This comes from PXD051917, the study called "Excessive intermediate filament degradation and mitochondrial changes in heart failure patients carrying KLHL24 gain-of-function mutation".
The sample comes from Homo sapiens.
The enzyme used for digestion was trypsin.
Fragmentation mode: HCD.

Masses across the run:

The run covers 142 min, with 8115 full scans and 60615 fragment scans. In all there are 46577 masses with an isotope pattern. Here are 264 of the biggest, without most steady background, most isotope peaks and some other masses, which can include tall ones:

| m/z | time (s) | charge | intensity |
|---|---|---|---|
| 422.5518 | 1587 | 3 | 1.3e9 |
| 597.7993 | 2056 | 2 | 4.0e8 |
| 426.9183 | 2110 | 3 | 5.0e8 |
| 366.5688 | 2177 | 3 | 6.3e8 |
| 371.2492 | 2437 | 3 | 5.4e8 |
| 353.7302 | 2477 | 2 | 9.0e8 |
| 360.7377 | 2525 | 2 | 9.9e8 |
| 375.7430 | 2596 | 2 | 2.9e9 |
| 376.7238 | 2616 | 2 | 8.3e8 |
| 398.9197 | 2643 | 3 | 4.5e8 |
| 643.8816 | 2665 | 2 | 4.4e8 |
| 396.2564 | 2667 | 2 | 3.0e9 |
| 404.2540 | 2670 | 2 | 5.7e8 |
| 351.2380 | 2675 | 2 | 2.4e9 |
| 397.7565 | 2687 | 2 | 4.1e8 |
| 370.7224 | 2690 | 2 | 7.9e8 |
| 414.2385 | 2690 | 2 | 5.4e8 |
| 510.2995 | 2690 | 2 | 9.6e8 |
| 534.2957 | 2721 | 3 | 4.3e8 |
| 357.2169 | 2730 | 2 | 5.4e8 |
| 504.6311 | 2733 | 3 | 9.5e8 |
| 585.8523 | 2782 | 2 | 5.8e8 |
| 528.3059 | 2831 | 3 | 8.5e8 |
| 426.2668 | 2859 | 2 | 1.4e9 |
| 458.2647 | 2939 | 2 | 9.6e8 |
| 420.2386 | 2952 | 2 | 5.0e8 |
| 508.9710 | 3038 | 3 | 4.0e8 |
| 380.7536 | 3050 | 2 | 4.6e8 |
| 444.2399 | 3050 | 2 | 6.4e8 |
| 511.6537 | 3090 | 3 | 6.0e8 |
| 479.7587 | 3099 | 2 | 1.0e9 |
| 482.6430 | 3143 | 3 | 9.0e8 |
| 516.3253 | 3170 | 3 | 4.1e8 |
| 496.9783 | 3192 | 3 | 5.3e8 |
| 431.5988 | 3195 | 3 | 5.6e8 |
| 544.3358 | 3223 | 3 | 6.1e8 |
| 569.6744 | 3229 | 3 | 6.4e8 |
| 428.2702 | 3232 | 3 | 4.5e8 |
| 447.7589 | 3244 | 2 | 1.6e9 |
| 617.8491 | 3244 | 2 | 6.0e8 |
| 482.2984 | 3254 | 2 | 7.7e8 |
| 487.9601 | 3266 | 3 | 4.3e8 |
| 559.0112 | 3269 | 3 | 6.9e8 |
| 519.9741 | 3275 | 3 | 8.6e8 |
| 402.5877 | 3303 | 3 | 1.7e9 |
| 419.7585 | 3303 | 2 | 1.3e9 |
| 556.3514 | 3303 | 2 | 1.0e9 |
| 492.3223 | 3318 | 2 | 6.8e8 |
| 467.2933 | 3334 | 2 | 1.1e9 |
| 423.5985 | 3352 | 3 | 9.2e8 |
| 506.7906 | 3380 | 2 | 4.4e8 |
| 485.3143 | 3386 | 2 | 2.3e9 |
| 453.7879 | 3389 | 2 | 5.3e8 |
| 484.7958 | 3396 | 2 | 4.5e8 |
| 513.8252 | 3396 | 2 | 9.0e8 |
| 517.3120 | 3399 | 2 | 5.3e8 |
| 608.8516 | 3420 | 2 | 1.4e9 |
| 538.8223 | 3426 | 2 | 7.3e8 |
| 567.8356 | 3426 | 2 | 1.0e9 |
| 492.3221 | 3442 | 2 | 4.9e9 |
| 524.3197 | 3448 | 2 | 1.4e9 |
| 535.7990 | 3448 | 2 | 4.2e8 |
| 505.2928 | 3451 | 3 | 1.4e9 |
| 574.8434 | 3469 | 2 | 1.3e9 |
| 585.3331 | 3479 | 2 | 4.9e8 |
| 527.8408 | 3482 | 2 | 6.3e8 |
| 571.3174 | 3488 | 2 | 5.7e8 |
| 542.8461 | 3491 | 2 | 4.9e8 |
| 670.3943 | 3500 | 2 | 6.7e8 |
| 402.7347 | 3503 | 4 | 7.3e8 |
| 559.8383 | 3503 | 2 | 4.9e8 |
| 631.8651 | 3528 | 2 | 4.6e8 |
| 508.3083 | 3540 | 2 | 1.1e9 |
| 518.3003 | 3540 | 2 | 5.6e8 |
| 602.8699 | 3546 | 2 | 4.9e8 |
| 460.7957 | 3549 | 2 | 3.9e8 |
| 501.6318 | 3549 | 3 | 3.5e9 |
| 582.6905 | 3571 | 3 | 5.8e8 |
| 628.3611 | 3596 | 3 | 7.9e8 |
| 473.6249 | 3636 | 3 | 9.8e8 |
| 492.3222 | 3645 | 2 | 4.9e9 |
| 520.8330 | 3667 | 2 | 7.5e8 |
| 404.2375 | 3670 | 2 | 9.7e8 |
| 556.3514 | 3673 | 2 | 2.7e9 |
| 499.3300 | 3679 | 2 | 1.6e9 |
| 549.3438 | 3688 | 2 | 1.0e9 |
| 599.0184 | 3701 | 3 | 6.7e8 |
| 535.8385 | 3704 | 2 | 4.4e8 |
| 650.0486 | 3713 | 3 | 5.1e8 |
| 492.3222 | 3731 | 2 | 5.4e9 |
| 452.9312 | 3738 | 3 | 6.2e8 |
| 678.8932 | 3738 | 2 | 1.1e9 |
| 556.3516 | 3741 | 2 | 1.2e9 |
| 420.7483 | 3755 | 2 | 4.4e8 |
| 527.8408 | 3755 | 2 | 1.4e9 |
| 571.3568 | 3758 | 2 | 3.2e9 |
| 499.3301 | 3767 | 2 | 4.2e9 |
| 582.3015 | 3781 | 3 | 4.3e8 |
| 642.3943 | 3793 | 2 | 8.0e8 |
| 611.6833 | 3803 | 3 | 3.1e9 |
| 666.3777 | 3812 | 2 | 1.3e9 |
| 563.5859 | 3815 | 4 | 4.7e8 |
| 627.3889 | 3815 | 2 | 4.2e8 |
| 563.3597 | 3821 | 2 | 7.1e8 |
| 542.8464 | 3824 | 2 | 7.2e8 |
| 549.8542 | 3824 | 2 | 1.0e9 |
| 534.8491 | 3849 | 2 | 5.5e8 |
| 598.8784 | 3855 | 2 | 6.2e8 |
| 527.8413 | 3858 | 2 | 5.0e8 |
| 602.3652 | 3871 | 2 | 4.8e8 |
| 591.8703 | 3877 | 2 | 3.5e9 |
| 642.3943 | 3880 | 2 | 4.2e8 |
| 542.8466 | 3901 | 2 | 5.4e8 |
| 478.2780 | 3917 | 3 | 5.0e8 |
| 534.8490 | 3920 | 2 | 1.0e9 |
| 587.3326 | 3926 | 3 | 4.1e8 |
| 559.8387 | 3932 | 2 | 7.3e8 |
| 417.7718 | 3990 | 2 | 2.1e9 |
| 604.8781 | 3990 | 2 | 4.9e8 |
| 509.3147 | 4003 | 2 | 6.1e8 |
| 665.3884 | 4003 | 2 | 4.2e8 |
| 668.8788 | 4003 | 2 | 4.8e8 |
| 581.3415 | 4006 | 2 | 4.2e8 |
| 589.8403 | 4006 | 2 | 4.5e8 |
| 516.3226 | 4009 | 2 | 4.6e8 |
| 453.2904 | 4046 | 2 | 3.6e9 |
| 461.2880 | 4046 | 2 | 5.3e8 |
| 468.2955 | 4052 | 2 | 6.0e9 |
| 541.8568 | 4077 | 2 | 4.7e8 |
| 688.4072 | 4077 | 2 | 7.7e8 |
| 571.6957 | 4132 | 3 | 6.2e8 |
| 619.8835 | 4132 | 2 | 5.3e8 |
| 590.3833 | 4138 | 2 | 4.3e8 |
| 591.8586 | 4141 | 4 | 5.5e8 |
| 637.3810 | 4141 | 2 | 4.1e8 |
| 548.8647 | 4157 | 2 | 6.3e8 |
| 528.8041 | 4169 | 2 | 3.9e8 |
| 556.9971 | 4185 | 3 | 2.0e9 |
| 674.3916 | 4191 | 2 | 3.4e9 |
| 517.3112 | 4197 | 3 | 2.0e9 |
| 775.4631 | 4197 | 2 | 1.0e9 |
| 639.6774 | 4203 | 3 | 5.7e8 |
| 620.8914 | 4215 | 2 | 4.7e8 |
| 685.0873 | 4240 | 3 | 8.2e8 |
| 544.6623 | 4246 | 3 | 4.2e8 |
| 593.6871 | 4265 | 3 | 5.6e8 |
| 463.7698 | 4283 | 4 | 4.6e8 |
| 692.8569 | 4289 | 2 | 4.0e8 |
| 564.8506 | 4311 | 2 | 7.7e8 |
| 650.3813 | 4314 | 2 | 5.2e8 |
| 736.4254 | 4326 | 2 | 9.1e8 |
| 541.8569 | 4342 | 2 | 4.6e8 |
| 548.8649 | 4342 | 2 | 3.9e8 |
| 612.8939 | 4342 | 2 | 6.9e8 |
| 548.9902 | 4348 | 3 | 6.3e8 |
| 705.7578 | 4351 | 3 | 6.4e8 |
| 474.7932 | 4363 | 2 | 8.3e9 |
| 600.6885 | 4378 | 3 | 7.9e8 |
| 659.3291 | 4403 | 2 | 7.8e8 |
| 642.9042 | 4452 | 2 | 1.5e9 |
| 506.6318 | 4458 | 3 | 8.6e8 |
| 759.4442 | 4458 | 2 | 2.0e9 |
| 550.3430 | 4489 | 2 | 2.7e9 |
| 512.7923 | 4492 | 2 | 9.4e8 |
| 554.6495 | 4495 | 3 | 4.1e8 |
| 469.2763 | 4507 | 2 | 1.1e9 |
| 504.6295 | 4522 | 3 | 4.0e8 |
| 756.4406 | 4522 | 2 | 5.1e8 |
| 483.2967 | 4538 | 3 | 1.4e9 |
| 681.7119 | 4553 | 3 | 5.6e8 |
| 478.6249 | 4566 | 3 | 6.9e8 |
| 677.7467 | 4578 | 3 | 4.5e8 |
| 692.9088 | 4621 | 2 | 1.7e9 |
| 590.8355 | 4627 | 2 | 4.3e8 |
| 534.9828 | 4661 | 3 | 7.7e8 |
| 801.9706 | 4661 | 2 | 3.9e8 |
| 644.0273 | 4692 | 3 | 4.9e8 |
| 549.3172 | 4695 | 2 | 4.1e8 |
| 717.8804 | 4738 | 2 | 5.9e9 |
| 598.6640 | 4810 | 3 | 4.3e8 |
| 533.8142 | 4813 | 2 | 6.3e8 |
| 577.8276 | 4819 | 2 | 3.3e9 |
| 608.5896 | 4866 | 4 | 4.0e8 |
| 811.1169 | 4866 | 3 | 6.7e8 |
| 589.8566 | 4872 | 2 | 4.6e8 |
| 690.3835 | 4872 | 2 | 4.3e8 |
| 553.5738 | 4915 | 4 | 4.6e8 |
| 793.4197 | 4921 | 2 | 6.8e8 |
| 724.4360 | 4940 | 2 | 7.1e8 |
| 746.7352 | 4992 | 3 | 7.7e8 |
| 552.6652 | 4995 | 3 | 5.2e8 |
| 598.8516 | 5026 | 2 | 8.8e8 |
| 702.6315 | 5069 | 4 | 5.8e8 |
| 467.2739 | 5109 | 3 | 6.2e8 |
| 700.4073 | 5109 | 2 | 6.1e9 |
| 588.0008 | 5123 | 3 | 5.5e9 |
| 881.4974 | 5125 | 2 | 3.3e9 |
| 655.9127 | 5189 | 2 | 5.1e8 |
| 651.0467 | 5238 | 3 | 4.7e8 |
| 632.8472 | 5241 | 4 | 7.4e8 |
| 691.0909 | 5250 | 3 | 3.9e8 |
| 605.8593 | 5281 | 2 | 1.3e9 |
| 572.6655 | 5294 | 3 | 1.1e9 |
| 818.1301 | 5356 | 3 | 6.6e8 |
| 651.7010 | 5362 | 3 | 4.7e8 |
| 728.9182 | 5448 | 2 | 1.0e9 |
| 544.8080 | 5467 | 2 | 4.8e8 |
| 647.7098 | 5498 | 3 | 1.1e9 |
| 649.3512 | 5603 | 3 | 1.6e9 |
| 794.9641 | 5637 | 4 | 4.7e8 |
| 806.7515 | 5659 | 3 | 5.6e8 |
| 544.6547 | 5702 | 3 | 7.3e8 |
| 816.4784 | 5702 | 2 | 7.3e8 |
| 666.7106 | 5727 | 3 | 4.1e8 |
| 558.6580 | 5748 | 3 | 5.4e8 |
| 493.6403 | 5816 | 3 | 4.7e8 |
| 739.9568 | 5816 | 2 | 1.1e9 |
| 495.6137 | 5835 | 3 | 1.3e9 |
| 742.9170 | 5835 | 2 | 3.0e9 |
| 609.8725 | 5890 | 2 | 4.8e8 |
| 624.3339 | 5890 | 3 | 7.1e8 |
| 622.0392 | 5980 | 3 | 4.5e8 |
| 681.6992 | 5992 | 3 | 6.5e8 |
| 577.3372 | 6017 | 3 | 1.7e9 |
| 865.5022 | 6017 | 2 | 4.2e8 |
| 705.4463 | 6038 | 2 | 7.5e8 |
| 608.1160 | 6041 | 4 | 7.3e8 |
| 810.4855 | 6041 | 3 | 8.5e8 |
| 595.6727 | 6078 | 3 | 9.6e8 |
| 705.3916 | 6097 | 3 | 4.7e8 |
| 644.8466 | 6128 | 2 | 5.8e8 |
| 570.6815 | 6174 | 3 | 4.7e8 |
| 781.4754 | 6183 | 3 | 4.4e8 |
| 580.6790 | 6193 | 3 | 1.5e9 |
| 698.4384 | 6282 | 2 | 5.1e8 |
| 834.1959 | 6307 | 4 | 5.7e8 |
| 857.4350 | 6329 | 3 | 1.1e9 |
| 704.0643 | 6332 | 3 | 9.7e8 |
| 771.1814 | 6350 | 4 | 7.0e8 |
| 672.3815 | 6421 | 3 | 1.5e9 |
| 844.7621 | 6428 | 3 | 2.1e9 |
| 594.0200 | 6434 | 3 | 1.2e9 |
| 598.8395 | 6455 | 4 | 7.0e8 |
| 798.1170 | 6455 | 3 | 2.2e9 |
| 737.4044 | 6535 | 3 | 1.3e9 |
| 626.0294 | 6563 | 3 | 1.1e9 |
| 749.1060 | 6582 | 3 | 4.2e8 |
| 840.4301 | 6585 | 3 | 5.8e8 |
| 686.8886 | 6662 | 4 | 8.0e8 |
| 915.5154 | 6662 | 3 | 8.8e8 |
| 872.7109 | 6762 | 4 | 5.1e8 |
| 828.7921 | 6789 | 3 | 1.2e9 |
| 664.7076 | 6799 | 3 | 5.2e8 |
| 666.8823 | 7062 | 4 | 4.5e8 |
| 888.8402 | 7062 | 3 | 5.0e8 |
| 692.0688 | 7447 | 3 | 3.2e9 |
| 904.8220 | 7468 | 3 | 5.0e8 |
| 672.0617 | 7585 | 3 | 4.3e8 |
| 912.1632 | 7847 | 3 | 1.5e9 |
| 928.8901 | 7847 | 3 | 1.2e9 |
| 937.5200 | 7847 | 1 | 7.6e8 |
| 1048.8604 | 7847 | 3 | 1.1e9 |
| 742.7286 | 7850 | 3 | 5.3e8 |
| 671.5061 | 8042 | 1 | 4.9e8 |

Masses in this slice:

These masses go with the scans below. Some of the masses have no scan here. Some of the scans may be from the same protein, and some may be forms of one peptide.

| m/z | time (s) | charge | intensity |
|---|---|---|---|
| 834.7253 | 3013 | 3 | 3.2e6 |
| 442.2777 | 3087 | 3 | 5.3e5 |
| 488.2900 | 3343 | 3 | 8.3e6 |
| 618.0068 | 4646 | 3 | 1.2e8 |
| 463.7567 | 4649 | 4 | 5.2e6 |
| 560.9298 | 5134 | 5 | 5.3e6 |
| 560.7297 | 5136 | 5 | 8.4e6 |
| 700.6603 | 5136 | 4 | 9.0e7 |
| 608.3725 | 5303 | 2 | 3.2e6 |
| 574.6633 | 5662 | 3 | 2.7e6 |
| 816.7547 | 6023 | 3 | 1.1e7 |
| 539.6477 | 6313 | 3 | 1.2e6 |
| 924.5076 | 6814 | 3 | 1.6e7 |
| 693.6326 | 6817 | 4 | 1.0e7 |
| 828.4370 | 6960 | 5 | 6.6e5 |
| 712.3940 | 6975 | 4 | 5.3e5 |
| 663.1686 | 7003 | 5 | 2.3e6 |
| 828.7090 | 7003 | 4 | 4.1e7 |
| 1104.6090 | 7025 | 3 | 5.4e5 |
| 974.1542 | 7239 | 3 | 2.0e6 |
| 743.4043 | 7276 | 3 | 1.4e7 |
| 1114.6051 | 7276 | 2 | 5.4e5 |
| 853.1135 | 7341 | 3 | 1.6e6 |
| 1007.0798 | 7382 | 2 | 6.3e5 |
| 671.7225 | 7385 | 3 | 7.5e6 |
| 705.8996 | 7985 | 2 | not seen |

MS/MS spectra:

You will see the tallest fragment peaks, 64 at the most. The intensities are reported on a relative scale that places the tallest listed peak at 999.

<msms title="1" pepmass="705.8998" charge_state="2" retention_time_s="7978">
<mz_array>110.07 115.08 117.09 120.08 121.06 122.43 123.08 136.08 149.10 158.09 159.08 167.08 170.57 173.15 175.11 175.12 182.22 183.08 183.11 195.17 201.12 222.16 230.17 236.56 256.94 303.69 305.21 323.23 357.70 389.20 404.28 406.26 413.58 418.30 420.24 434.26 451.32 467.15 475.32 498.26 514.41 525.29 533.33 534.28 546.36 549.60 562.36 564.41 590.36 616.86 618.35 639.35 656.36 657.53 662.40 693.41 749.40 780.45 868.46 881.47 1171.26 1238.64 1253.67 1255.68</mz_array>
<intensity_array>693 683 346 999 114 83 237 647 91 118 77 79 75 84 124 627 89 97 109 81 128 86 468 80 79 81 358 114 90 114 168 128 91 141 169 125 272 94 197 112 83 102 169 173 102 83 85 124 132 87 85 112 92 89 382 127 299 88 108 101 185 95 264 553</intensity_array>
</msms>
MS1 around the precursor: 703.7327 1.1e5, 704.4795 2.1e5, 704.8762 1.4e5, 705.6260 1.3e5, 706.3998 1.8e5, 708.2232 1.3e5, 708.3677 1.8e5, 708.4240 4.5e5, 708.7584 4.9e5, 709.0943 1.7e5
Marked peaks: no assignments
Sequence: not identified

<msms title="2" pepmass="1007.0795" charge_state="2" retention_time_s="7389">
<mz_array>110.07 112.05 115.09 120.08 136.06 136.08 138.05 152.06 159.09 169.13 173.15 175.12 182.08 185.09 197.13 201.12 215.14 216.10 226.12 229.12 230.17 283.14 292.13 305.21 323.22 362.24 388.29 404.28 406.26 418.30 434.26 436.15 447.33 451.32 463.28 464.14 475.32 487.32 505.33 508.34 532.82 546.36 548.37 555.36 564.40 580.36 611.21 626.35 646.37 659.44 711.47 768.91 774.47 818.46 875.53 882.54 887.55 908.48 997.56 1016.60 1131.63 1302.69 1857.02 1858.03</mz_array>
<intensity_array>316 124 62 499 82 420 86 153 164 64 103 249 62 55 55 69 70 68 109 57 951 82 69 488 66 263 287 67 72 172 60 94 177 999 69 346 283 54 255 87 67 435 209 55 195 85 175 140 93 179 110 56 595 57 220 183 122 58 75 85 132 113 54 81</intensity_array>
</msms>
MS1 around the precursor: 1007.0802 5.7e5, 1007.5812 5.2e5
Marked peaks:
ion	m/z
y1	451.32
y2	564.40
y3	711.47
y5	882.54
y6	997.56
b1	362.24
b2	475.32
b3	546.36
b4	659.44
b5	774.47
b6	887.55
b7	1016.60
b8	1131.63
b10	1302.69
a2	447.33
imm F	120.08
cleaved tag	305.21
Sequence: [TMTpro]-GLALDLEDGNFLK[TMTpro]
P(correct): 99%
Protein: 5'-nucleotidase domain-containing protein 1 (NT5DC1, Q5TFE4)

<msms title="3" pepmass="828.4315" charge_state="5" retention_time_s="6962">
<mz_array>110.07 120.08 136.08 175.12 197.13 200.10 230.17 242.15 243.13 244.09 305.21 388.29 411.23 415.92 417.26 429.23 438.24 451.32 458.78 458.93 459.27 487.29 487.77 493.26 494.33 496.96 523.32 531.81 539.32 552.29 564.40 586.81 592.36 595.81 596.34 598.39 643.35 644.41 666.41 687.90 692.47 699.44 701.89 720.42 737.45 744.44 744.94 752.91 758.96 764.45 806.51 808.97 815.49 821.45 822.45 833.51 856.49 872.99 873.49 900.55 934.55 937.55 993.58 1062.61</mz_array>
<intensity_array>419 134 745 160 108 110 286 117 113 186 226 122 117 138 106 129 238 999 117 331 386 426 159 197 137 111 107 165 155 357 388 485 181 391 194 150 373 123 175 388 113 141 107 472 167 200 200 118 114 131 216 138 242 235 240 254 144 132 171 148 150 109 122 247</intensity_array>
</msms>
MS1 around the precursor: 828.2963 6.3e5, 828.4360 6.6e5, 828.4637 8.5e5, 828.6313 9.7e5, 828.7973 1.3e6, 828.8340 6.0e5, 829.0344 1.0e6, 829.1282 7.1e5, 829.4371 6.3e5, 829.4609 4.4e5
Marked peaks:
ion	m/z
y1	451.32
y3	666.41
y10^2	758.96
y11^2	815.49
y13^2	900.55
y15^2	993.58
b2	523.32
b5^2	438.24
b6^2	487.77
b7^2	552.29
b8^2	595.81
b10^2	701.89
b5-18^2	429.23
b8-18^2	586.81
b9-18^2	643.35
internal GEG	244.09
imm H	110.07
imm F	120.08
imm Y	136.08
cleaved tag	305.21
Sequence: [TMTpro]-FAHTNVESLVNEYDDNGEGIILFRPSHLTNK[TMTpro]
P(correct): 90%
Protein: Protein disulfide-isomerase A3 (PDIA3, P30101)

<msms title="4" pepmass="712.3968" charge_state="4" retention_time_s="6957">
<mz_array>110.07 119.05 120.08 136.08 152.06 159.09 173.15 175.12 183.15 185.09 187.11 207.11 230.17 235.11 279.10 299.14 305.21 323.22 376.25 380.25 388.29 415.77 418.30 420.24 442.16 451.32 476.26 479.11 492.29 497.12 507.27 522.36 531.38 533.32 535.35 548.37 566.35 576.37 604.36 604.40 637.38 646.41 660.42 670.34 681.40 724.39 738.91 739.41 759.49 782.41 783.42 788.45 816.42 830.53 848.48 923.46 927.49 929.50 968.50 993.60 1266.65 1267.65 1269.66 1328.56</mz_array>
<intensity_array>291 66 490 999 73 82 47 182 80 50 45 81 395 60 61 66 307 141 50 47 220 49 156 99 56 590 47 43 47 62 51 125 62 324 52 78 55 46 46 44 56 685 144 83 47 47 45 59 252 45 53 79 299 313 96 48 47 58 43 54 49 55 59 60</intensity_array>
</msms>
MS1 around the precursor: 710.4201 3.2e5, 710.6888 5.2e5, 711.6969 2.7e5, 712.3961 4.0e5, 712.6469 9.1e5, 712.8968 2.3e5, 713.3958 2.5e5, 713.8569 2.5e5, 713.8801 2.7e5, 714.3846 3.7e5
Marked peaks:
ion	m/z
y1	451.32
y2	522.36
y3	637.38
y4^2	535.35
y6^2	681.40
y7^2	738.91
y8^2	788.45
y10^2	927.49
b1	420.24
b2	533.32
b3	646.41
b4	759.49
b5	830.53
b6	993.60
internal AY-28	207.11
internal AY	235.11
internal YD	279.10
internal YYD	442.16
imm Y	136.08
cleaved tag	305.21
Sequence: [TMTpro]-DLLIAYYDVDYEK[TMTpro]N[Deamidated]AK[TMTpro]
P(correct): 99%
Protein: Protein disulfide-isomerase A3 (PDIA3, P30101)

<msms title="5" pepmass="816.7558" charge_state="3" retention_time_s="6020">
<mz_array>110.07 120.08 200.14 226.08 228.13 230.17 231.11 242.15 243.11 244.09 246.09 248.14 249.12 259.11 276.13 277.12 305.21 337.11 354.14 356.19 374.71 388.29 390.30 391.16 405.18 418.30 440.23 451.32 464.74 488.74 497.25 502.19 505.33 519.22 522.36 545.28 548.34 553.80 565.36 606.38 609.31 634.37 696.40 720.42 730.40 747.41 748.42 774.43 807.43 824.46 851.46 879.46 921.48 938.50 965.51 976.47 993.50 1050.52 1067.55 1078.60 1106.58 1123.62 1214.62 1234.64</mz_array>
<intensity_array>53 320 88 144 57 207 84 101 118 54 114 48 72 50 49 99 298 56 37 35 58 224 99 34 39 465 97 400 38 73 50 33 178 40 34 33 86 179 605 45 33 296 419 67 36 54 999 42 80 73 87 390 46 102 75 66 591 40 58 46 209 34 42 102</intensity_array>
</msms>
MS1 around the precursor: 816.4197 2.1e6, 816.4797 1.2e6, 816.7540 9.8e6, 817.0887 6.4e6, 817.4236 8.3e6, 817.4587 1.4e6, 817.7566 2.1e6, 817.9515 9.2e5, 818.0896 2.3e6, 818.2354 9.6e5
Marked peaks:
ion	m/z
y1	451.32
y2	565.36
y3	696.40
y4	824.46
y5	938.50
y6	1067.55
y7	1214.62
b1	418.30
b2	505.33
b3	634.37
b4	748.42
b5	879.46
b6	993.50
b7	1106.58
b8	1234.64
y2-17	548.34
y4-17	807.43
y5-17	921.48
y6-17	1050.52
b4-18	730.40
b6-17	976.47
a1	390.30
a3	606.38
a4	720.42
a5	851.46
a6	965.51
internal NL-28	200.14
internal EN-18	226.08
internal NL	228.13
internal LQ	242.15
internal NQ	243.11
internal EN	244.09
internal NM	246.09
internal QF-28	248.14
internal FE-28	249.12
internal FE-18	259.11
internal QF	276.13
internal FE	277.12
internal NLQ	356.19
internal FEN	391.16
internal QFE	405.18
internal QFEN	519.22
imm F	120.08
cleaved tag	305.21
Sequence: [TMTpro]-ISENMNLQFENQMNK[TMTpro]
P(correct): 99%
Protein: Cell division cycle and apoptosis regulator protein 1 (CCAR1, Q8IX12)

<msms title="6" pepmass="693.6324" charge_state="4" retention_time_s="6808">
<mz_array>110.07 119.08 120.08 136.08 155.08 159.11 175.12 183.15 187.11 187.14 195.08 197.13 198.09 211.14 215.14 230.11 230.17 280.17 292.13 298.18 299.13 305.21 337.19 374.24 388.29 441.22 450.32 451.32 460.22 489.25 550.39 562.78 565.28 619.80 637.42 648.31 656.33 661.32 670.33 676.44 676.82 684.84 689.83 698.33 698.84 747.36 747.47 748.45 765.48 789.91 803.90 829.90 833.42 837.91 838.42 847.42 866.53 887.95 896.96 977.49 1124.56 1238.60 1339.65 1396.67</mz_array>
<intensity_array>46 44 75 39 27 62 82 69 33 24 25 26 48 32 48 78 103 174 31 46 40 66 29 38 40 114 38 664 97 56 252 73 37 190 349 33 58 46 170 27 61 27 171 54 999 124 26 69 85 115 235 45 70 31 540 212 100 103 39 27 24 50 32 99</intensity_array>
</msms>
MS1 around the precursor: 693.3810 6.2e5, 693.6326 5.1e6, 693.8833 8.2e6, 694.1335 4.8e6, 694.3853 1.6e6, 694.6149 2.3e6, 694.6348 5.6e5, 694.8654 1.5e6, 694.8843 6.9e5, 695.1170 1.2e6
Marked peaks:
ion	m/z
y1	451.32
y2	550.39
y3	637.42
y4	765.48
y5	866.53
b5	977.49
b5^2	489.25
b6	1124.56
b6^2	562.78
b7	1238.60
b7^2	619.80
b8	1339.65
b8^2	670.33
b9	1396.67
b9^2	698.84
b10^2	747.36
b11^2	803.90
b12^2	847.42
b13^2	896.96
y4-18	747.47
y4-17	748.45
y4-18^2	374.24
b8-18^2	661.32
b9-18^2	689.83
b12-18^2	838.42
b13-18^2	887.95
internal GP	155.08
internal SV-28	159.11
internal PL-28	183.15
internal SV	187.11
internal LT-28	187.14
internal LT-18	197.13
internal PL	211.14
internal LT	215.14
internal TQ	230.11
internal PLS-18	280.17
internal PLS	298.18
imm F	120.08
cleaved tag	305.21
Sequence: [TMTpro]-REEEEFNTGPLSVLTQSVK[TMTpro]
P(correct): 99%
Protein: Small nuclear ribonucleoprotein Sm D2 (SNRPD2, P62316)

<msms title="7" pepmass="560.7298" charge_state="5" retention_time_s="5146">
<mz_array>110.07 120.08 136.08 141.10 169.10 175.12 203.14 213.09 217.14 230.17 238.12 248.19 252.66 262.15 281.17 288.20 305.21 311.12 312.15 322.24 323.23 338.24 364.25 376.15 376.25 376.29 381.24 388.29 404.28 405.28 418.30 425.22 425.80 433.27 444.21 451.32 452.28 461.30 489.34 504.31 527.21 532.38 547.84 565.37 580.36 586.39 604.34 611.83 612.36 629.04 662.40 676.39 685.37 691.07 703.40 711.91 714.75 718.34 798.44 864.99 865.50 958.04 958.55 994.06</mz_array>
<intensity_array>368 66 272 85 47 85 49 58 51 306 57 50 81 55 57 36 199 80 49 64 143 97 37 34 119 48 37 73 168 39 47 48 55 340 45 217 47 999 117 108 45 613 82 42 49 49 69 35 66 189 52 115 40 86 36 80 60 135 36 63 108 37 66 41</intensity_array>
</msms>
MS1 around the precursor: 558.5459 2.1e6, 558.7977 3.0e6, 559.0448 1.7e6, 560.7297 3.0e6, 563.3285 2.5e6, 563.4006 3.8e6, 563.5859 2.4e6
Marked peaks:
ion	m/z
y1	451.32
y10^3	629.04
y12^3	691.07
y13^3	714.75
b1	433.27
b2	504.31
b6-18	798.44
a1	405.28
imm F	120.08
cleaved tag	305.21
Sequence: [TMTpro]-QAGPASVPLRTEEEFK[TMTpro]K[TMTpro]
P(correct): 90%
Protein: Protein disulfide-isomerase A3 (PDIA3, P30101)

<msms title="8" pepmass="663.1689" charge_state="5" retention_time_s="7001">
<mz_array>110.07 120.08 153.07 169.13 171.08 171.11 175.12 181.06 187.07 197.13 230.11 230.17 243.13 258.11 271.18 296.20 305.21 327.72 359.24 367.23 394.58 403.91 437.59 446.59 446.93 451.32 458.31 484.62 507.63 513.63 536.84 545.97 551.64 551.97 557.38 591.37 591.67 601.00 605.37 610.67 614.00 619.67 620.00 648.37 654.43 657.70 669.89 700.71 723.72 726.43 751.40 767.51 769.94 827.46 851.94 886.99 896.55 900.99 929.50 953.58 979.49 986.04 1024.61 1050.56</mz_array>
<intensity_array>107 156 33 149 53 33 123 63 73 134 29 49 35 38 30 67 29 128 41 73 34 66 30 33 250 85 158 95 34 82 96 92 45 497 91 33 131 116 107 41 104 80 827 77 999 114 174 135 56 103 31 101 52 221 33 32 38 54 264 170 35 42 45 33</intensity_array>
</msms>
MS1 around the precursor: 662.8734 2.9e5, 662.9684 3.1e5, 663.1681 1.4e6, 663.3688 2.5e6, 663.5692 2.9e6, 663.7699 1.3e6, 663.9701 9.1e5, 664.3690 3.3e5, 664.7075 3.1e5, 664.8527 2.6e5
Marked peaks:
ion	m/z
y1	175.12
y3	359.24
y4	458.31
y5	557.38
y6	654.43
y6^2	327.72
y7	767.51
y8	896.55
y9	953.58
y10	1024.61
b4^2	536.84
b5^2	605.37
b5^3	403.91
b6^2	669.89
b6^3	446.93
b7^2	726.43
b7^3	484.62
b8^2	769.94
b8^3	513.63
b9^2	827.46
b9^3	551.97
b10^2	900.99
b10^3	601.00
b11^2	929.50
b11^3	620.00
b12^2	986.04
b12^3	657.70
b13^2	1050.56
b13^3	700.71
y2-17	271.18
internal PV-28	169.13
internal GL	171.11
internal GE	187.07
internal PV	197.13
internal TAG	230.11
internal EL	243.13
internal AGE	258.11
internal PVV	296.20
internal PVVA	367.23
imm H	110.07
imm F	120.08
cleaved tag	305.21
Sequence: [TMTpro]-K[TMTpro]TFSHELSDFGLESTAGEIPVVAIR
P(correct): 99%
Protein: Protein disulfide-isomerase A3 (PDIA3, P30101)

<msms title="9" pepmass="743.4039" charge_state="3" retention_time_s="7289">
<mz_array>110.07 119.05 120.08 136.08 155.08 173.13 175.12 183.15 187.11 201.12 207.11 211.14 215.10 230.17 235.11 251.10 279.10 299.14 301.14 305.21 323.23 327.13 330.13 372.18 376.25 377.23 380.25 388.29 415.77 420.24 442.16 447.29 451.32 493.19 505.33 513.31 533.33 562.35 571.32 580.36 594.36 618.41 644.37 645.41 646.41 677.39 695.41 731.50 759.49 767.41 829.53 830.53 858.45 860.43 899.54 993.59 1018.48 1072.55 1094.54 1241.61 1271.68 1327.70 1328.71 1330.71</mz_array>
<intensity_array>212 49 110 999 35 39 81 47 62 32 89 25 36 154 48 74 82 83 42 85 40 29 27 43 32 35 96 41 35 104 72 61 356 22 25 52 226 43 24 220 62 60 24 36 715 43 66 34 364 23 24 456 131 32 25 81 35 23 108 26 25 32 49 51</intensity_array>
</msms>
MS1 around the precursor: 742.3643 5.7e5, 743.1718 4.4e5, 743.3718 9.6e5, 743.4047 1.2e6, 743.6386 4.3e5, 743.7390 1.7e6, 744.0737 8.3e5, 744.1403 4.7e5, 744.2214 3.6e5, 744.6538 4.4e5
Compared with scan 4, this peptide measures about 618.37 Da lighter. Shared peaks include that scan's b1, b2, b3, b4, b5, b6 and y1.
Marked peaks:
ion	m/z
y1	451.32
y2	580.36
y4	858.45
y6	1072.55
b1	420.24
b2	533.33
b3	646.41
b4	759.49
b5	830.53
b6	993.59
b8	1271.68
y2-18	562.35
a2	505.33
a3	618.41
a4	731.50
internal DV-28	187.11
internal AY-28	207.11
internal DV	215.10
internal AY	235.11
internal YD-28	251.10
internal YD	279.10
internal YY-28	299.14
internal YY	327.13
internal DVD	330.13
internal YYD	442.16
internal YDVD	493.19
imm Y	136.08
cleaved tag	305.21
Sequence: [TMTpro]-DLLIAYYDVDYEK[TMTpro]
P(correct): 99%
Protein: Protein disulfide-isomerase A3 (PDIA3, P30101)
Probably mixed in: [TMTpro]-AAFTVSLDPGPLEQFPHSMEPQLR, charge 4, m/z 743.64; its peaks: y1 175.12, b2 447.29, y4 513.31, b3 594.36, b4 695.41, y7 860.43, y9 1094.54, y10 1241.61

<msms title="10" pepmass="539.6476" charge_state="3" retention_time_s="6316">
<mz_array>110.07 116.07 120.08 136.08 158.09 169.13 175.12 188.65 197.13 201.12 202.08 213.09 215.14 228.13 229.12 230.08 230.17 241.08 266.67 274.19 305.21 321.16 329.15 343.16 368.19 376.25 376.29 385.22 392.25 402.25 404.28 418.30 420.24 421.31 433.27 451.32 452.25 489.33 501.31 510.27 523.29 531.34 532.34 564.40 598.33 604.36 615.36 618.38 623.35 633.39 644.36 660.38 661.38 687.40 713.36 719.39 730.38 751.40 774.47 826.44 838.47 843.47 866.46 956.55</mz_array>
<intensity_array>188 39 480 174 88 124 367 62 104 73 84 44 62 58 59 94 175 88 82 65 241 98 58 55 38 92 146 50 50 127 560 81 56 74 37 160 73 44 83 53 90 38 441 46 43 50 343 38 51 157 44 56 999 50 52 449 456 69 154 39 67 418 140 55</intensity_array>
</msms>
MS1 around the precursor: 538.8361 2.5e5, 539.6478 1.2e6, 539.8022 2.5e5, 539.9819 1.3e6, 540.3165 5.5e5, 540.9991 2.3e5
Marked peaks:
ion	m/z
y1	175.12
y2	274.19
y3	402.25
y4	501.31
y5	615.36
y6	730.38
y7	843.47
y8	956.55
b1	404.28
b2	532.34
b3	661.38
b4	774.47
y1-17	158.09
y3-17	385.22
y5-17	598.33
y6-17	713.36
y7-17	826.44
b3-17	644.36
a1	376.29
a3	633.39
internal LD-28	201.12
internal DN-28	202.08
internal VQ	228.13
internal LD	229.12
internal DN	230.08
internal DNV	329.15
internal LDN	343.16
cleaved tag	305.21
Sequence: [TMTpro]-VQEILDNVQVR
P(correct): 99%
Protein: Centriolar coiled-coil protein of 110 kDa (CCP110, O43303)

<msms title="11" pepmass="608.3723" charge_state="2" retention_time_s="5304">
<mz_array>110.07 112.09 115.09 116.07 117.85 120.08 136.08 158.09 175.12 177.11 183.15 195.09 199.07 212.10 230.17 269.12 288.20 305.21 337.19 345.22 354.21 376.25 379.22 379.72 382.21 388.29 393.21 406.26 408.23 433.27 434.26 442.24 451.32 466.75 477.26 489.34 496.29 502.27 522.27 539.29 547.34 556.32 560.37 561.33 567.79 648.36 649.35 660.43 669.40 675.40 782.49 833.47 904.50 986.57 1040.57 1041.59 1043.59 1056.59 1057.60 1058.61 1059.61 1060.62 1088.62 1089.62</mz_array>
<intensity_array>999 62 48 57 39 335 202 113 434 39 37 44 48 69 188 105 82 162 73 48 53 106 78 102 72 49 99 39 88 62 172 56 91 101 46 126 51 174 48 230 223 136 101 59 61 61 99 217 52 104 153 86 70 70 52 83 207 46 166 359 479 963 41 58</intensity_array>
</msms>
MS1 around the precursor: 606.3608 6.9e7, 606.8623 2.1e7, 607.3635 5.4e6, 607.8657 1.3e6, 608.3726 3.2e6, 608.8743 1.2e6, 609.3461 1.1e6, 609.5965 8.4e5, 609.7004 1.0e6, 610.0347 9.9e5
Marked peaks:
ion	m/z
y1	175.12
y2	288.20
y3	345.22
y5	556.32
y6	669.40
y7	782.49
b1	434.26
b2	547.34
b3	660.43
y1-17	158.09
y4-17	442.24
y5-17	539.29
a1	406.26
internal PNG	269.12
internal LPNG	382.21
imm R-17	112.09
cleaved tag	305.21
Sequence: [TMTpro]-ELLPNGLR
P(correct): 99%
Protein: Importin-9 (IPO9, Q96P70)

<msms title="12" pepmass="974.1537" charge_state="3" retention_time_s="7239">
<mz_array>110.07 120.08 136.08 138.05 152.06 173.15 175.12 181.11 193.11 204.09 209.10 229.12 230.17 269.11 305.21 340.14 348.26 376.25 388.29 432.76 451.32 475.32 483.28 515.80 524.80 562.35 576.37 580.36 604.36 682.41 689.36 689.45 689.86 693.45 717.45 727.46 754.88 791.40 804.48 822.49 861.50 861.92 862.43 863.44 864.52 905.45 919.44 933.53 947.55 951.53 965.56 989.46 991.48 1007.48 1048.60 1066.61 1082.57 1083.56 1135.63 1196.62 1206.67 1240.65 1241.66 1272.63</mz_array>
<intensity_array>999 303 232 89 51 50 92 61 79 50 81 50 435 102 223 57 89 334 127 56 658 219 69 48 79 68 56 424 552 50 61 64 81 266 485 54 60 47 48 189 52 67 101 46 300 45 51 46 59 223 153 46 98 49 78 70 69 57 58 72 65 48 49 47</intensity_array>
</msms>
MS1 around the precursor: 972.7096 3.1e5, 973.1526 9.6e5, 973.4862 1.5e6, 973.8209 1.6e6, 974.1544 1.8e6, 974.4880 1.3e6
Marked peaks:
ion	m/z
y1	451.32
y2	580.36
y3	693.45
y4	822.49
y5	951.53
y6	1082.57
y7	1196.62
b1	376.25
b2	475.32
b3	604.36
b4	717.45
b5	864.52
b6	965.56
b7	1066.61
b9	1240.65
b10^2	689.36
b11^2	754.88
y2-18	562.35
y4-18	804.48
y5-18	933.53
b6-18	947.55
b7-18	1048.60
a1	348.26
a3	576.37
a4	689.45
internal AH-28	181.11
internal AH	209.10
internal VE	229.12
internal HM	269.11
internal AHM	340.14
imm H	110.07
imm F	120.08
cleaved tag	305.21
b10^2 iso1	689.86
b9 iso1	1241.66
Sequence: [TMTpro]-AVEIFTTCAHMICNMEELEK[TMTpro]
P(correct): 99%
Protein: Importin-9 (IPO9, Q96P70)

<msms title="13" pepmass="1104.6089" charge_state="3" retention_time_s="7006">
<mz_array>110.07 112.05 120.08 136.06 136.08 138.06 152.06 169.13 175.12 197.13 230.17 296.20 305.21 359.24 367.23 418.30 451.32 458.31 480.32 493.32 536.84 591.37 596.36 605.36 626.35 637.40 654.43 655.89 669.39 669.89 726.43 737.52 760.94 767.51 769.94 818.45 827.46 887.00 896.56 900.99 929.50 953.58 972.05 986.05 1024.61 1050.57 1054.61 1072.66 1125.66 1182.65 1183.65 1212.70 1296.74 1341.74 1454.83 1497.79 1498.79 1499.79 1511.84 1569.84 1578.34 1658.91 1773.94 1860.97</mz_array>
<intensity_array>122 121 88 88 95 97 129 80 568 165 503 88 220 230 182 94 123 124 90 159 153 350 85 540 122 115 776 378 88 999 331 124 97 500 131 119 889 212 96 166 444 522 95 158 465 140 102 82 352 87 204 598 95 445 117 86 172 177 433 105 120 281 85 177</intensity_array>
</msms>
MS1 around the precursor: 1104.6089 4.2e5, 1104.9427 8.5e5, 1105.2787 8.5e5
The same neutral mass as scan 8, at another charge and at about the same time. The peaks in common include scan 8's y1, y3, y4, y6, y7, y8, y9 and y10.
Marked peaks:
ion	m/z
y1	175.12
y3	359.24
y4	458.31
y6	654.43
y7	767.51
y8	896.56
y9	953.58
y10	1024.61
y11	1125.66
y12	1212.70
y13	1341.74
y14	1454.83
y15	1511.84
y16	1658.91
y17	1773.94
y18	1860.97
b1	737.52
b3^2	493.32
b4	1072.66
b4^2	536.84
b5^2	605.36
b6^2	669.89
b7^2	726.43
b8^2	769.94
b9^2	827.46
b10^2	900.99
b11^2	929.50
b12^2	986.05
b13^2	1050.57
y6-17	637.40
b5-18^2	596.36
b8-18^2	760.94
b9-18^2	818.45
internal PV-28	169.13
internal PV	197.13
internal PVV	296.20
internal PVVA	367.23
internal PVVAI	480.32
imm H	110.07
imm F	120.08
cleaved tag	305.21
Sequence: [TMTpro]-K[TMTpro]TFSHELSDFGLESTAGEIPVVAIR
P(correct): 99%
Protein: Protein disulfide-isomerase A3 (PDIA3, P30101)

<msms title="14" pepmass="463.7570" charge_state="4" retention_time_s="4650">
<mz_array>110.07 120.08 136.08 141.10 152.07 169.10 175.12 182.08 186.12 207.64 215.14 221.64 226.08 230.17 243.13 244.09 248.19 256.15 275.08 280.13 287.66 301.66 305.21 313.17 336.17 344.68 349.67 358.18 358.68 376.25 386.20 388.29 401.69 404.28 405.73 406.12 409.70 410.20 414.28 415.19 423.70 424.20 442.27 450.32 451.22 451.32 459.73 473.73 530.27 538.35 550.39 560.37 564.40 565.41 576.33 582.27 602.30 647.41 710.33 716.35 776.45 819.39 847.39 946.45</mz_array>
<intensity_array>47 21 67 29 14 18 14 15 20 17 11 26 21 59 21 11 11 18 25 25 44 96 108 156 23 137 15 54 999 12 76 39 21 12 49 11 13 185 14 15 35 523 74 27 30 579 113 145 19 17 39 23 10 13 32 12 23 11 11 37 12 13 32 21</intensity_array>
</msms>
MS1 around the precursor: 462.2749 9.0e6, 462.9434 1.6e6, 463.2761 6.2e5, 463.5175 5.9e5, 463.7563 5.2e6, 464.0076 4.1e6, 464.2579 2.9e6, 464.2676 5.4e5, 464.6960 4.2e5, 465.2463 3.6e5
Marked peaks:
ion	m/z
y1	451.32
y2	550.39
b1	442.27
b1^2	221.64
b2	602.30
b2^2	301.66
b3	716.35
b3^2	358.68
b4	847.39
b4^2	424.20
b5	946.45
b5^2	473.73
b6^2	530.27
y3-17	647.41
y4-17	776.45
b3-18^2	349.67
b4-18^2	415.19
a1	414.28
a4	819.39
internal LE-28	215.14
internal EN-18	226.08
internal LE	243.13
internal EN	244.09
internal C[Carbamidomethyl]N	275.08
internal C[Carbamidomethyl]NM	406.12
imm H	110.07
cleaved tag	305.21
Sequence: [TMTpro]-HC[Carbamidomethyl]NMVLENVK[TMTpro]
P(correct): 99%
Protein: Small nuclear ribonucleoprotein Sm D2 (SNRPD2, P62316)

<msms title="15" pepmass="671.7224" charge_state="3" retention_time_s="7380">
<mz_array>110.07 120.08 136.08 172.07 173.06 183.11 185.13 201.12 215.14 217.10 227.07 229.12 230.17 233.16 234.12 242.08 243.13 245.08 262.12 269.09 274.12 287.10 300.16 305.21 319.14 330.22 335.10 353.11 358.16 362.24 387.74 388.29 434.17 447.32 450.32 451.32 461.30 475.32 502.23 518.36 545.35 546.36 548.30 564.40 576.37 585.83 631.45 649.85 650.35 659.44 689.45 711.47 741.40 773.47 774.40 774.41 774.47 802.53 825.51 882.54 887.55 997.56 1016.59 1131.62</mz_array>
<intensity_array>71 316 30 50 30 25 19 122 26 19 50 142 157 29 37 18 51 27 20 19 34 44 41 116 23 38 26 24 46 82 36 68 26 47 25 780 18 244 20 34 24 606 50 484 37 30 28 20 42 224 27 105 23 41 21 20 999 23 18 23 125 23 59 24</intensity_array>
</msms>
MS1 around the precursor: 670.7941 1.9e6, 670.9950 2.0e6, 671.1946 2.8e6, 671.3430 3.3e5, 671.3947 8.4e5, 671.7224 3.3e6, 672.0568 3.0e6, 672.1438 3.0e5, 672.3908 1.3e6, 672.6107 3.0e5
The same neutral mass as scan 2, in a different charge state and at about the same time. Recurring here: scan 2's b6, b7, b8, y1, y2, y3, y5 and y6.
Marked peaks:
ion	m/z
y1	451.32
y2	564.40
y3	711.47
y4	825.51
y5	882.54
y6	997.56
b1	362.24
b2	475.32
b3	546.36
b4	659.44
b5	774.47
b6	887.55
b7	1016.59
b8	1131.62
a2	447.32
a3	518.36
a4	631.45
internal GN	172.07
internal DG	173.06
internal LA	185.13
internal LD-28	201.12
internal LE-28	215.14
internal ED-18	227.07
internal LD	229.12
internal NF-28	234.12
internal LE	243.13
internal ED	245.08
internal NF	262.12
internal DGN	287.10
internal ALD	300.16
internal GNF	319.14
internal DLE	358.16
internal DGNF	434.17
imm F	120.08
cleaved tag	305.21
Sequence: [TMTpro]-GLALDLEDGNFLK[TMTpro]
P(correct): 99%
Protein: 5'-nucleotidase domain-containing protein 1 (NT5DC1, Q5TFE4)

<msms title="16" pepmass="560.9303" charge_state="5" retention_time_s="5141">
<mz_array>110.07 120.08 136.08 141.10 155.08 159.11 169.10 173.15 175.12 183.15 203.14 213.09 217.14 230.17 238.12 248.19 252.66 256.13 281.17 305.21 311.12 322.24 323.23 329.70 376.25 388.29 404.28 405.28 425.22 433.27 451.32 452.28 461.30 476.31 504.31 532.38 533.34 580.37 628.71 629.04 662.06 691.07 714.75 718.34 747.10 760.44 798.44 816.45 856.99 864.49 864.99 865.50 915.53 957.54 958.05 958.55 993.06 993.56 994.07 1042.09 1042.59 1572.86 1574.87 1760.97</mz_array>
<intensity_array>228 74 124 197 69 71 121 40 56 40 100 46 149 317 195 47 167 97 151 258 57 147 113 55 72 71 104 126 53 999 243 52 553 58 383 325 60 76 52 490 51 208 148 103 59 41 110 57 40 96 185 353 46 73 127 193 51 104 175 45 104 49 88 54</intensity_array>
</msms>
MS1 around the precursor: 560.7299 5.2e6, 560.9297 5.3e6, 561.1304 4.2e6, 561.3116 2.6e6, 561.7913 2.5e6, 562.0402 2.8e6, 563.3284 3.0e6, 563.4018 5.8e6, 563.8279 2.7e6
Marked peaks:
ion	m/z
y1	451.32
y4^2	580.37
y10^3	629.04
y11^3	662.06
y12^3	691.07
y13^3	714.75
y14^3	747.10
b1	433.27
b2	504.31
b6	816.45
b7	915.53
b6-18	798.44
a1	405.28
a2	476.31
a3	533.34
internal PAS-18	238.12
internal PAS	256.13
imm F	120.08
cleaved tag	305.21
Sequence: [TMTpro]-QAGPASVPLRTEEEFK[TMTpro]K[TMTpro] selected as M+1
P(correct): 99%
Protein: Protein disulfide-isomerase A3 (PDIA3, P30101)

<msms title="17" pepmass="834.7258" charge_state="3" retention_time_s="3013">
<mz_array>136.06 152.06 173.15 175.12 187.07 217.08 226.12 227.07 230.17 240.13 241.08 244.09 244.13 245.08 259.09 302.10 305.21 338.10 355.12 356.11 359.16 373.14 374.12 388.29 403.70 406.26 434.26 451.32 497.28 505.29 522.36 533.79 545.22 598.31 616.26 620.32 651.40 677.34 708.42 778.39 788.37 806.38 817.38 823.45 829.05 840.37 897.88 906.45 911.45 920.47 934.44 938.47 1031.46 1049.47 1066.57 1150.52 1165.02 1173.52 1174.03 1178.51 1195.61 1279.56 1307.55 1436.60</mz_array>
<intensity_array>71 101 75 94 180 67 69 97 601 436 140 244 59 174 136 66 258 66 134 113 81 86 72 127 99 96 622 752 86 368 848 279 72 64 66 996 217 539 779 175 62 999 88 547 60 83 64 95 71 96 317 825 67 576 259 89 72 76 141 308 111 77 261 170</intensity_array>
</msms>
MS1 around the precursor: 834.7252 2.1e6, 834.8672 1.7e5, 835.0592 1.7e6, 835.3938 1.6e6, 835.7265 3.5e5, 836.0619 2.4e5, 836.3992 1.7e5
Marked peaks:
ion	m/z
y1	451.32
y2	522.36
y3	651.40
y4	708.42
y5	823.45
y6	938.47
b4	373.14
b12^2	840.37
b13^2	897.88
y6-18	920.47
b4-18	355.12
precursor-17^3	829.05
internal ADG	244.09
internal DGE	302.10
internal DEE-18	356.11
internal DEE	374.12
cleaved tag	305.21
Sequence: EADGEQDEEEK[TMTpro]DDGEAK[TMTpro]
P(correct): 85%
Protein: Cell division cycle and apoptosis regulator protein 1 (CCAR1, Q8IX12)

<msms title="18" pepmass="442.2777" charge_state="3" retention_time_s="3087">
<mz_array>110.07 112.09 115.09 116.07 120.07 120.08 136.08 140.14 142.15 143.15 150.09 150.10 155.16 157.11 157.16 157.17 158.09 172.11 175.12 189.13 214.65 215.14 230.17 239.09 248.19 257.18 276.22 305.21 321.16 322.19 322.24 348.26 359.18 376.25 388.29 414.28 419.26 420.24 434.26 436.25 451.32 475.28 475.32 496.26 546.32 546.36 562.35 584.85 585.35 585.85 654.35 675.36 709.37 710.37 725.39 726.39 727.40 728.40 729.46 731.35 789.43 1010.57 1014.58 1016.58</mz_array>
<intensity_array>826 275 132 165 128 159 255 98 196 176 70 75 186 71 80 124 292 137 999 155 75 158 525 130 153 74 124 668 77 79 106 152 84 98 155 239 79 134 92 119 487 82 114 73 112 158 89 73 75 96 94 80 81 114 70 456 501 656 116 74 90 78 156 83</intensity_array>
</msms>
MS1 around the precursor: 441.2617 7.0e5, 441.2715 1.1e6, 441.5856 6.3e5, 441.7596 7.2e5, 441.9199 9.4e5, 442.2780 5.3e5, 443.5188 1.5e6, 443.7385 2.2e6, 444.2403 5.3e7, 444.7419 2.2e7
Marked peaks: no assignments
Sequence: none found

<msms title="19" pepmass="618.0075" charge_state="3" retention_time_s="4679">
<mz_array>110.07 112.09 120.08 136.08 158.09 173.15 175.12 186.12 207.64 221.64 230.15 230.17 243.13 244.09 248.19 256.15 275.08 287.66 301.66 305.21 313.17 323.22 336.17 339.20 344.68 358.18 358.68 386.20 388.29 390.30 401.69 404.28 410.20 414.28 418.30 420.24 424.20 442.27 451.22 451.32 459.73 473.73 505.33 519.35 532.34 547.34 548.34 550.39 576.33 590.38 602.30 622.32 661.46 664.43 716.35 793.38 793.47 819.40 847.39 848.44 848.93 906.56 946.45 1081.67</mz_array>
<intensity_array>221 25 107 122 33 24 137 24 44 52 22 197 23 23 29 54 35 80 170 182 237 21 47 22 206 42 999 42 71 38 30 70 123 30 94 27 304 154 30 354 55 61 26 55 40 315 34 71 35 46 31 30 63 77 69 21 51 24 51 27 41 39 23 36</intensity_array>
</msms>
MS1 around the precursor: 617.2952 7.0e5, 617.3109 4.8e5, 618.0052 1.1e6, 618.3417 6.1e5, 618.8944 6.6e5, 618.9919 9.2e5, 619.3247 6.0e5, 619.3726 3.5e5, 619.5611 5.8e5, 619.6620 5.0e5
The same neutral mass as scan 14, at another charge and at about the same time. The peaks in common include that scan's b3, b3^2, b4, b4^2, b5, b5^2, y1 and y2.
Marked peaks:
ion	m/z
y1	451.32
y2	550.39
y3	664.43
y4	793.47
y5	906.56
b1	442.27
b1^2	221.64
b2	602.30
b2^2	301.66
b3	716.35
b3^2	358.68
b4	847.39
b4^2	424.20
b5	946.45
b5^2	473.73
a1	414.28
internal LE	243.13
internal EN	244.09
internal C[Carbamidomethyl]N	275.08
imm H	110.07
cleaved tag	305.21
Sequence: [TMTpro]-HC[Carbamidomethyl]NMVLENVK[TMTpro]
P(correct): 99%
Protein: Small nuclear ribonucleoprotein Sm D2 (SNRPD2, P62316)

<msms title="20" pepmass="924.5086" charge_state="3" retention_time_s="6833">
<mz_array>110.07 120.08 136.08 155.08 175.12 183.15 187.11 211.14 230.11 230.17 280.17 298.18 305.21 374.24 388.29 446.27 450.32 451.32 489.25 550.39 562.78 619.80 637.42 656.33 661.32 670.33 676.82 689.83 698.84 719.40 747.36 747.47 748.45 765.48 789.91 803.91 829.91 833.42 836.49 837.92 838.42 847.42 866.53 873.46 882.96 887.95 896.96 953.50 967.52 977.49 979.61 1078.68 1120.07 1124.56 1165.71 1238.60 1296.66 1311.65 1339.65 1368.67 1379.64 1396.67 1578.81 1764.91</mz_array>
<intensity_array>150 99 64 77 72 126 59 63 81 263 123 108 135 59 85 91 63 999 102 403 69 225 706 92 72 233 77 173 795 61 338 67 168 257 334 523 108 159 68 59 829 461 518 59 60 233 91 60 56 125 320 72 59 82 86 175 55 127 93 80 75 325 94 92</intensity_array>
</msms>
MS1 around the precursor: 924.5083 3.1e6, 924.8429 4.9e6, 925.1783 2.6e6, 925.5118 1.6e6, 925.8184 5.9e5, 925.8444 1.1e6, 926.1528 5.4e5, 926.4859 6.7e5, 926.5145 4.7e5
Same neutral mass as scan 6, in a different charge state and at about the same time. Recurring here: that scan's b11^2, b12^2, b13^2, y1, y2, y3, y4 and y5.
Marked peaks:
ion	m/z
y1	451.32
y2	550.39
y3	637.42
y4	765.48
y5	866.53
y6	979.61
y7	1078.68
y8	1165.71
b3	719.40
b5	977.49
b5^2	489.25
b6	1124.56
b6^2	562.78
b7	1238.60
b7^2	619.80
b8	1339.65
b8^2	670.33
b9	1396.67
b9^2	698.84
b10^2	747.36
b11^2	803.91
b12^2	847.42
b13^2	896.96
b14^2	953.50
y4-18	747.47
y4-17	748.45
y4-18^2	374.24
b8-18^2	661.32
b9-17	1379.64
b9-18^2	689.83
b12-18^2	838.42
b13-18^2	887.95
a8	1311.65
a9	1368.67
internal GP	155.08
internal PL-28	183.15
internal SV	187.11
internal PL	211.14
internal TQ	230.11
internal PLS-18	280.17
internal PLS	298.18
imm F	120.08
cleaved tag	305.21
Sequence: [TMTpro]-REEEEFNTGPLSVLTQSVK[TMTpro]
P(correct): 99%
Protein: Small nuclear ribonucleoprotein Sm D2 (SNRPD2, P62316)

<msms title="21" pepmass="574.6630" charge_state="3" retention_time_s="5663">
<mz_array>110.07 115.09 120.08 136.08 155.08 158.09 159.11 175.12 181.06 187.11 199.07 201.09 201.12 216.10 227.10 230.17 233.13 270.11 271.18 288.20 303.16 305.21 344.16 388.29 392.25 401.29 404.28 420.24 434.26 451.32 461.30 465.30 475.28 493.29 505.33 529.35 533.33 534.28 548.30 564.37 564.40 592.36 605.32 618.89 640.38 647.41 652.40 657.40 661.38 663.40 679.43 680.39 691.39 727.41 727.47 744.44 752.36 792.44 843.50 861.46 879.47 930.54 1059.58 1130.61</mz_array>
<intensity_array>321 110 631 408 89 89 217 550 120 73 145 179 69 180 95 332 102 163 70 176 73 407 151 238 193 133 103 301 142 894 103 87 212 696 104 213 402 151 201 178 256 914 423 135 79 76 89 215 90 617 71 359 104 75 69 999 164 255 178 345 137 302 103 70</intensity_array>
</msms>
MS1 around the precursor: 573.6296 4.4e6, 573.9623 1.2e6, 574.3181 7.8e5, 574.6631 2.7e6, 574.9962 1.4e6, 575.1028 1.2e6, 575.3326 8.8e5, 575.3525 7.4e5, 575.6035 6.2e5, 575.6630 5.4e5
Marked peaks:
ion	m/z
y1	175.12
y2	288.20
y3	401.29
y4	529.35
y5	657.40
y6	744.44
y7	843.50
y8	930.54
y9	1059.58
y10	1130.61
b1	392.25
b2	493.29
b3	592.36
b4	663.40
b5	792.44
b6	879.47
y1-17	158.09
y2-17	271.18
y5-17	640.38
y6-17	727.41
b2-18	475.28
b6-18	861.46
a2	465.30
a3	564.37
internal SV-28	159.11
internal SV	187.11
internal AE	201.09
internal TV	201.12
internal SQ	216.10
internal SQQ	344.16
cleaved tag	305.21
Sequence: [TMTpro]-STVAESVSQQILR
P(correct): 99%
Protein: Active regulator of SIRT1 (RPS19BP1, Q86WX3)

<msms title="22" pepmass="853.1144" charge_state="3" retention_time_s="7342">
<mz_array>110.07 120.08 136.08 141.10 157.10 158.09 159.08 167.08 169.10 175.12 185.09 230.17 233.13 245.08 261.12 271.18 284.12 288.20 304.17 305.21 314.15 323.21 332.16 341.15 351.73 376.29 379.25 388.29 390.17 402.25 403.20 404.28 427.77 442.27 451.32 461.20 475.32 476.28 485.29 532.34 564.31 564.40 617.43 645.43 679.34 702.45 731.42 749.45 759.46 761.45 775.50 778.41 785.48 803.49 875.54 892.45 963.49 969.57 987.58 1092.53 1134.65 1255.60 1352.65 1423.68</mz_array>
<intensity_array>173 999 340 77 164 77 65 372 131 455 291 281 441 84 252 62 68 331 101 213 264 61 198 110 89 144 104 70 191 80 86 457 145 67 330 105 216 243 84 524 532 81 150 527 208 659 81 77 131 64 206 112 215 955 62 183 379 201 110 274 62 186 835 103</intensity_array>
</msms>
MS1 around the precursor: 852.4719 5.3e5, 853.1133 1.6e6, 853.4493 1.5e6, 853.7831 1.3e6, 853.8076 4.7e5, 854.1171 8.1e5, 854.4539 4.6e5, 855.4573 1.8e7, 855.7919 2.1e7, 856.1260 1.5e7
Marked peaks:
ion	m/z
y1	175.12
y2	288.20
y4	564.31
y5	679.34
y6	778.41
y7	892.45
y8	963.49
y9	1092.53
y10	1255.60
y11	1352.65
y12	1423.68
b1	404.28
b2	475.32
b3	532.34
b4	645.43
b5	702.45
b6	803.49
b8	987.58
b9	1134.65
y1-17	158.09
y2-17	271.18
b6-18	785.48
b8-18	969.57
a1	376.29
a4	617.43
a6	775.50
internal AP-28	141.10
internal PS-28	157.10
internal GT	159.08
internal PS-18	167.08
internal AP	169.10
internal PS	185.09
internal PY-28	233.13
internal PY	261.12
internal PSF-18	314.15
internal PSF	332.16
internal PYE	390.17
internal PSFA	403.20
internal APYE	461.20
imm F	120.08
imm Y	136.08
cleaved tag	305.21
Sequence: [TMTpro]-VAGLGTPSFAPYEANVDFEIR
P(correct): 99%
Protein: DNA polymerase delta catalytic subunit (POLD1, P28340)

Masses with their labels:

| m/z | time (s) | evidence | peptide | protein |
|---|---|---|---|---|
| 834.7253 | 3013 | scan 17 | EADGEQDEEEK[TMTpro]DDGEAK[TMTpro] | CCAR1 |
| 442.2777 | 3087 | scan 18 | unlabelled | - |
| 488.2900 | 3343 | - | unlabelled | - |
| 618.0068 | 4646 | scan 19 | [TMTpro]-HC[Carbamidomethyl]NMVLENVK[TMTpro] | SNRPD2 |
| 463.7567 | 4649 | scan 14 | [TMTpro]-HC[Carbamidomethyl]NMVLENVK[TMTpro] | SNRPD2 |
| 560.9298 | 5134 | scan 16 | [TMTpro]-QAGPASVPLRTEEEFK[TMTpro]K[TMTpro] selected as M+1 | PDIA3 |
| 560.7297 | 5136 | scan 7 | [TMTpro]-QAGPASVPLRTEEEFK[TMTpro]K[TMTpro] | PDIA3 |
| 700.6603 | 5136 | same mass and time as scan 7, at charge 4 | [TMTpro]-QAGPASVPLRTEEEFK[TMTpro]K[TMTpro] | PDIA3 |
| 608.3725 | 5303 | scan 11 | [TMTpro]-ELLPNGLR | IPO9 |
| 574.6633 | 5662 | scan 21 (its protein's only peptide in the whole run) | [TMTpro]-STVAESVSQQILR | RPS19BP1 (rests on one peptide) |
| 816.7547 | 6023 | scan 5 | [TMTpro]-ISENMNLQFENQMNK[TMTpro] | CCAR1 |
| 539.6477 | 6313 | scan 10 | [TMTpro]-VQEILDNVQVR | CCP110 |
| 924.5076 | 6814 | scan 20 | [TMTpro]-REEEEFNTGPLSVLTQSVK[TMTpro] | SNRPD2 |
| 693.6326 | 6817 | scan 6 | [TMTpro]-REEEEFNTGPLSVLTQSVK[TMTpro] | SNRPD2 |
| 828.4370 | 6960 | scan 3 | [TMTpro]-FAHTNVESLVNEYDDNGEGIILFRPSHLTNK[TMTpro] | PDIA3 |
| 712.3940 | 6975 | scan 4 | [TMTpro]-DLLIAYYDVDYEK[TMTpro]N[Deamidated]AK[TMTpro] | PDIA3 |
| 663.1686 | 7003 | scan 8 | [TMTpro]-K[TMTpro]TFSHELSDFGLESTAGEIPVVAIR | PDIA3 |
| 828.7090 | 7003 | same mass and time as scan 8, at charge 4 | [TMTpro]-K[TMTpro]TFSHELSDFGLESTAGEIPVVAIR | PDIA3 |
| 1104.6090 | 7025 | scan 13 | [TMTpro]-K[TMTpro]TFSHELSDFGLESTAGEIPVVAIR | PDIA3 |
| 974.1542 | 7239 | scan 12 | [TMTpro]-AVEIFTTCAHMICNMEELEK[TMTpro] | IPO9 |
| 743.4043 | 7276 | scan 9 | [TMTpro]-DLLIAYYDVDYEK[TMTpro] | PDIA3 |
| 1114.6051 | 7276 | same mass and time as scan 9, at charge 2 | [TMTpro]-DLLIAYYDVDYEK[TMTpro] | PDIA3 |
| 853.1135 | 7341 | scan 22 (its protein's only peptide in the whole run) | [TMTpro]-VAGLGTPSFAPYEANVDFEIR | POLD1 (rests on one peptide) |
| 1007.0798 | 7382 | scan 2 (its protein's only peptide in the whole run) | [TMTpro]-GLALDLEDGNFLK[TMTpro] | NT5DC1 (rests on one peptide) |
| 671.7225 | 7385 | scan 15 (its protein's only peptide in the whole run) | [TMTpro]-GLALDLEDGNFLK[TMTpro] | NT5DC1 (rests on one peptide) |
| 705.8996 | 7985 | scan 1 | unlabelled | - |

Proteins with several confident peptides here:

- Scans 3, 4, 7, 8, 9, 13 and 16: 5 peptides of Protein disulfide-isomerase A3 (PDIA3, P30101). These scans cover residues 131-147, 184-214, 259-274 and 305-329 of its 505 residues.
- Scans 5 and 17: 2 peptides of Cell division cycle and apoptosis regulator protein 1 (CCAR1, Q8IX12). These scans cover residues 607-623 and 1099-1113 of its 1150 residues.
- Scans 6, 14, 19 and 20: 2 peptides of Small nuclear ribonucleoprotein Sm D2 (SNRPD2, P62316). These scans cover residues 19-37 and 62-71 of its 118 residues.
- Scans 11 and 12: 2 peptides of Importin-9 (IPO9, Q96P70). These scans cover residues 111-118 and 211-230 of its 1041 residues.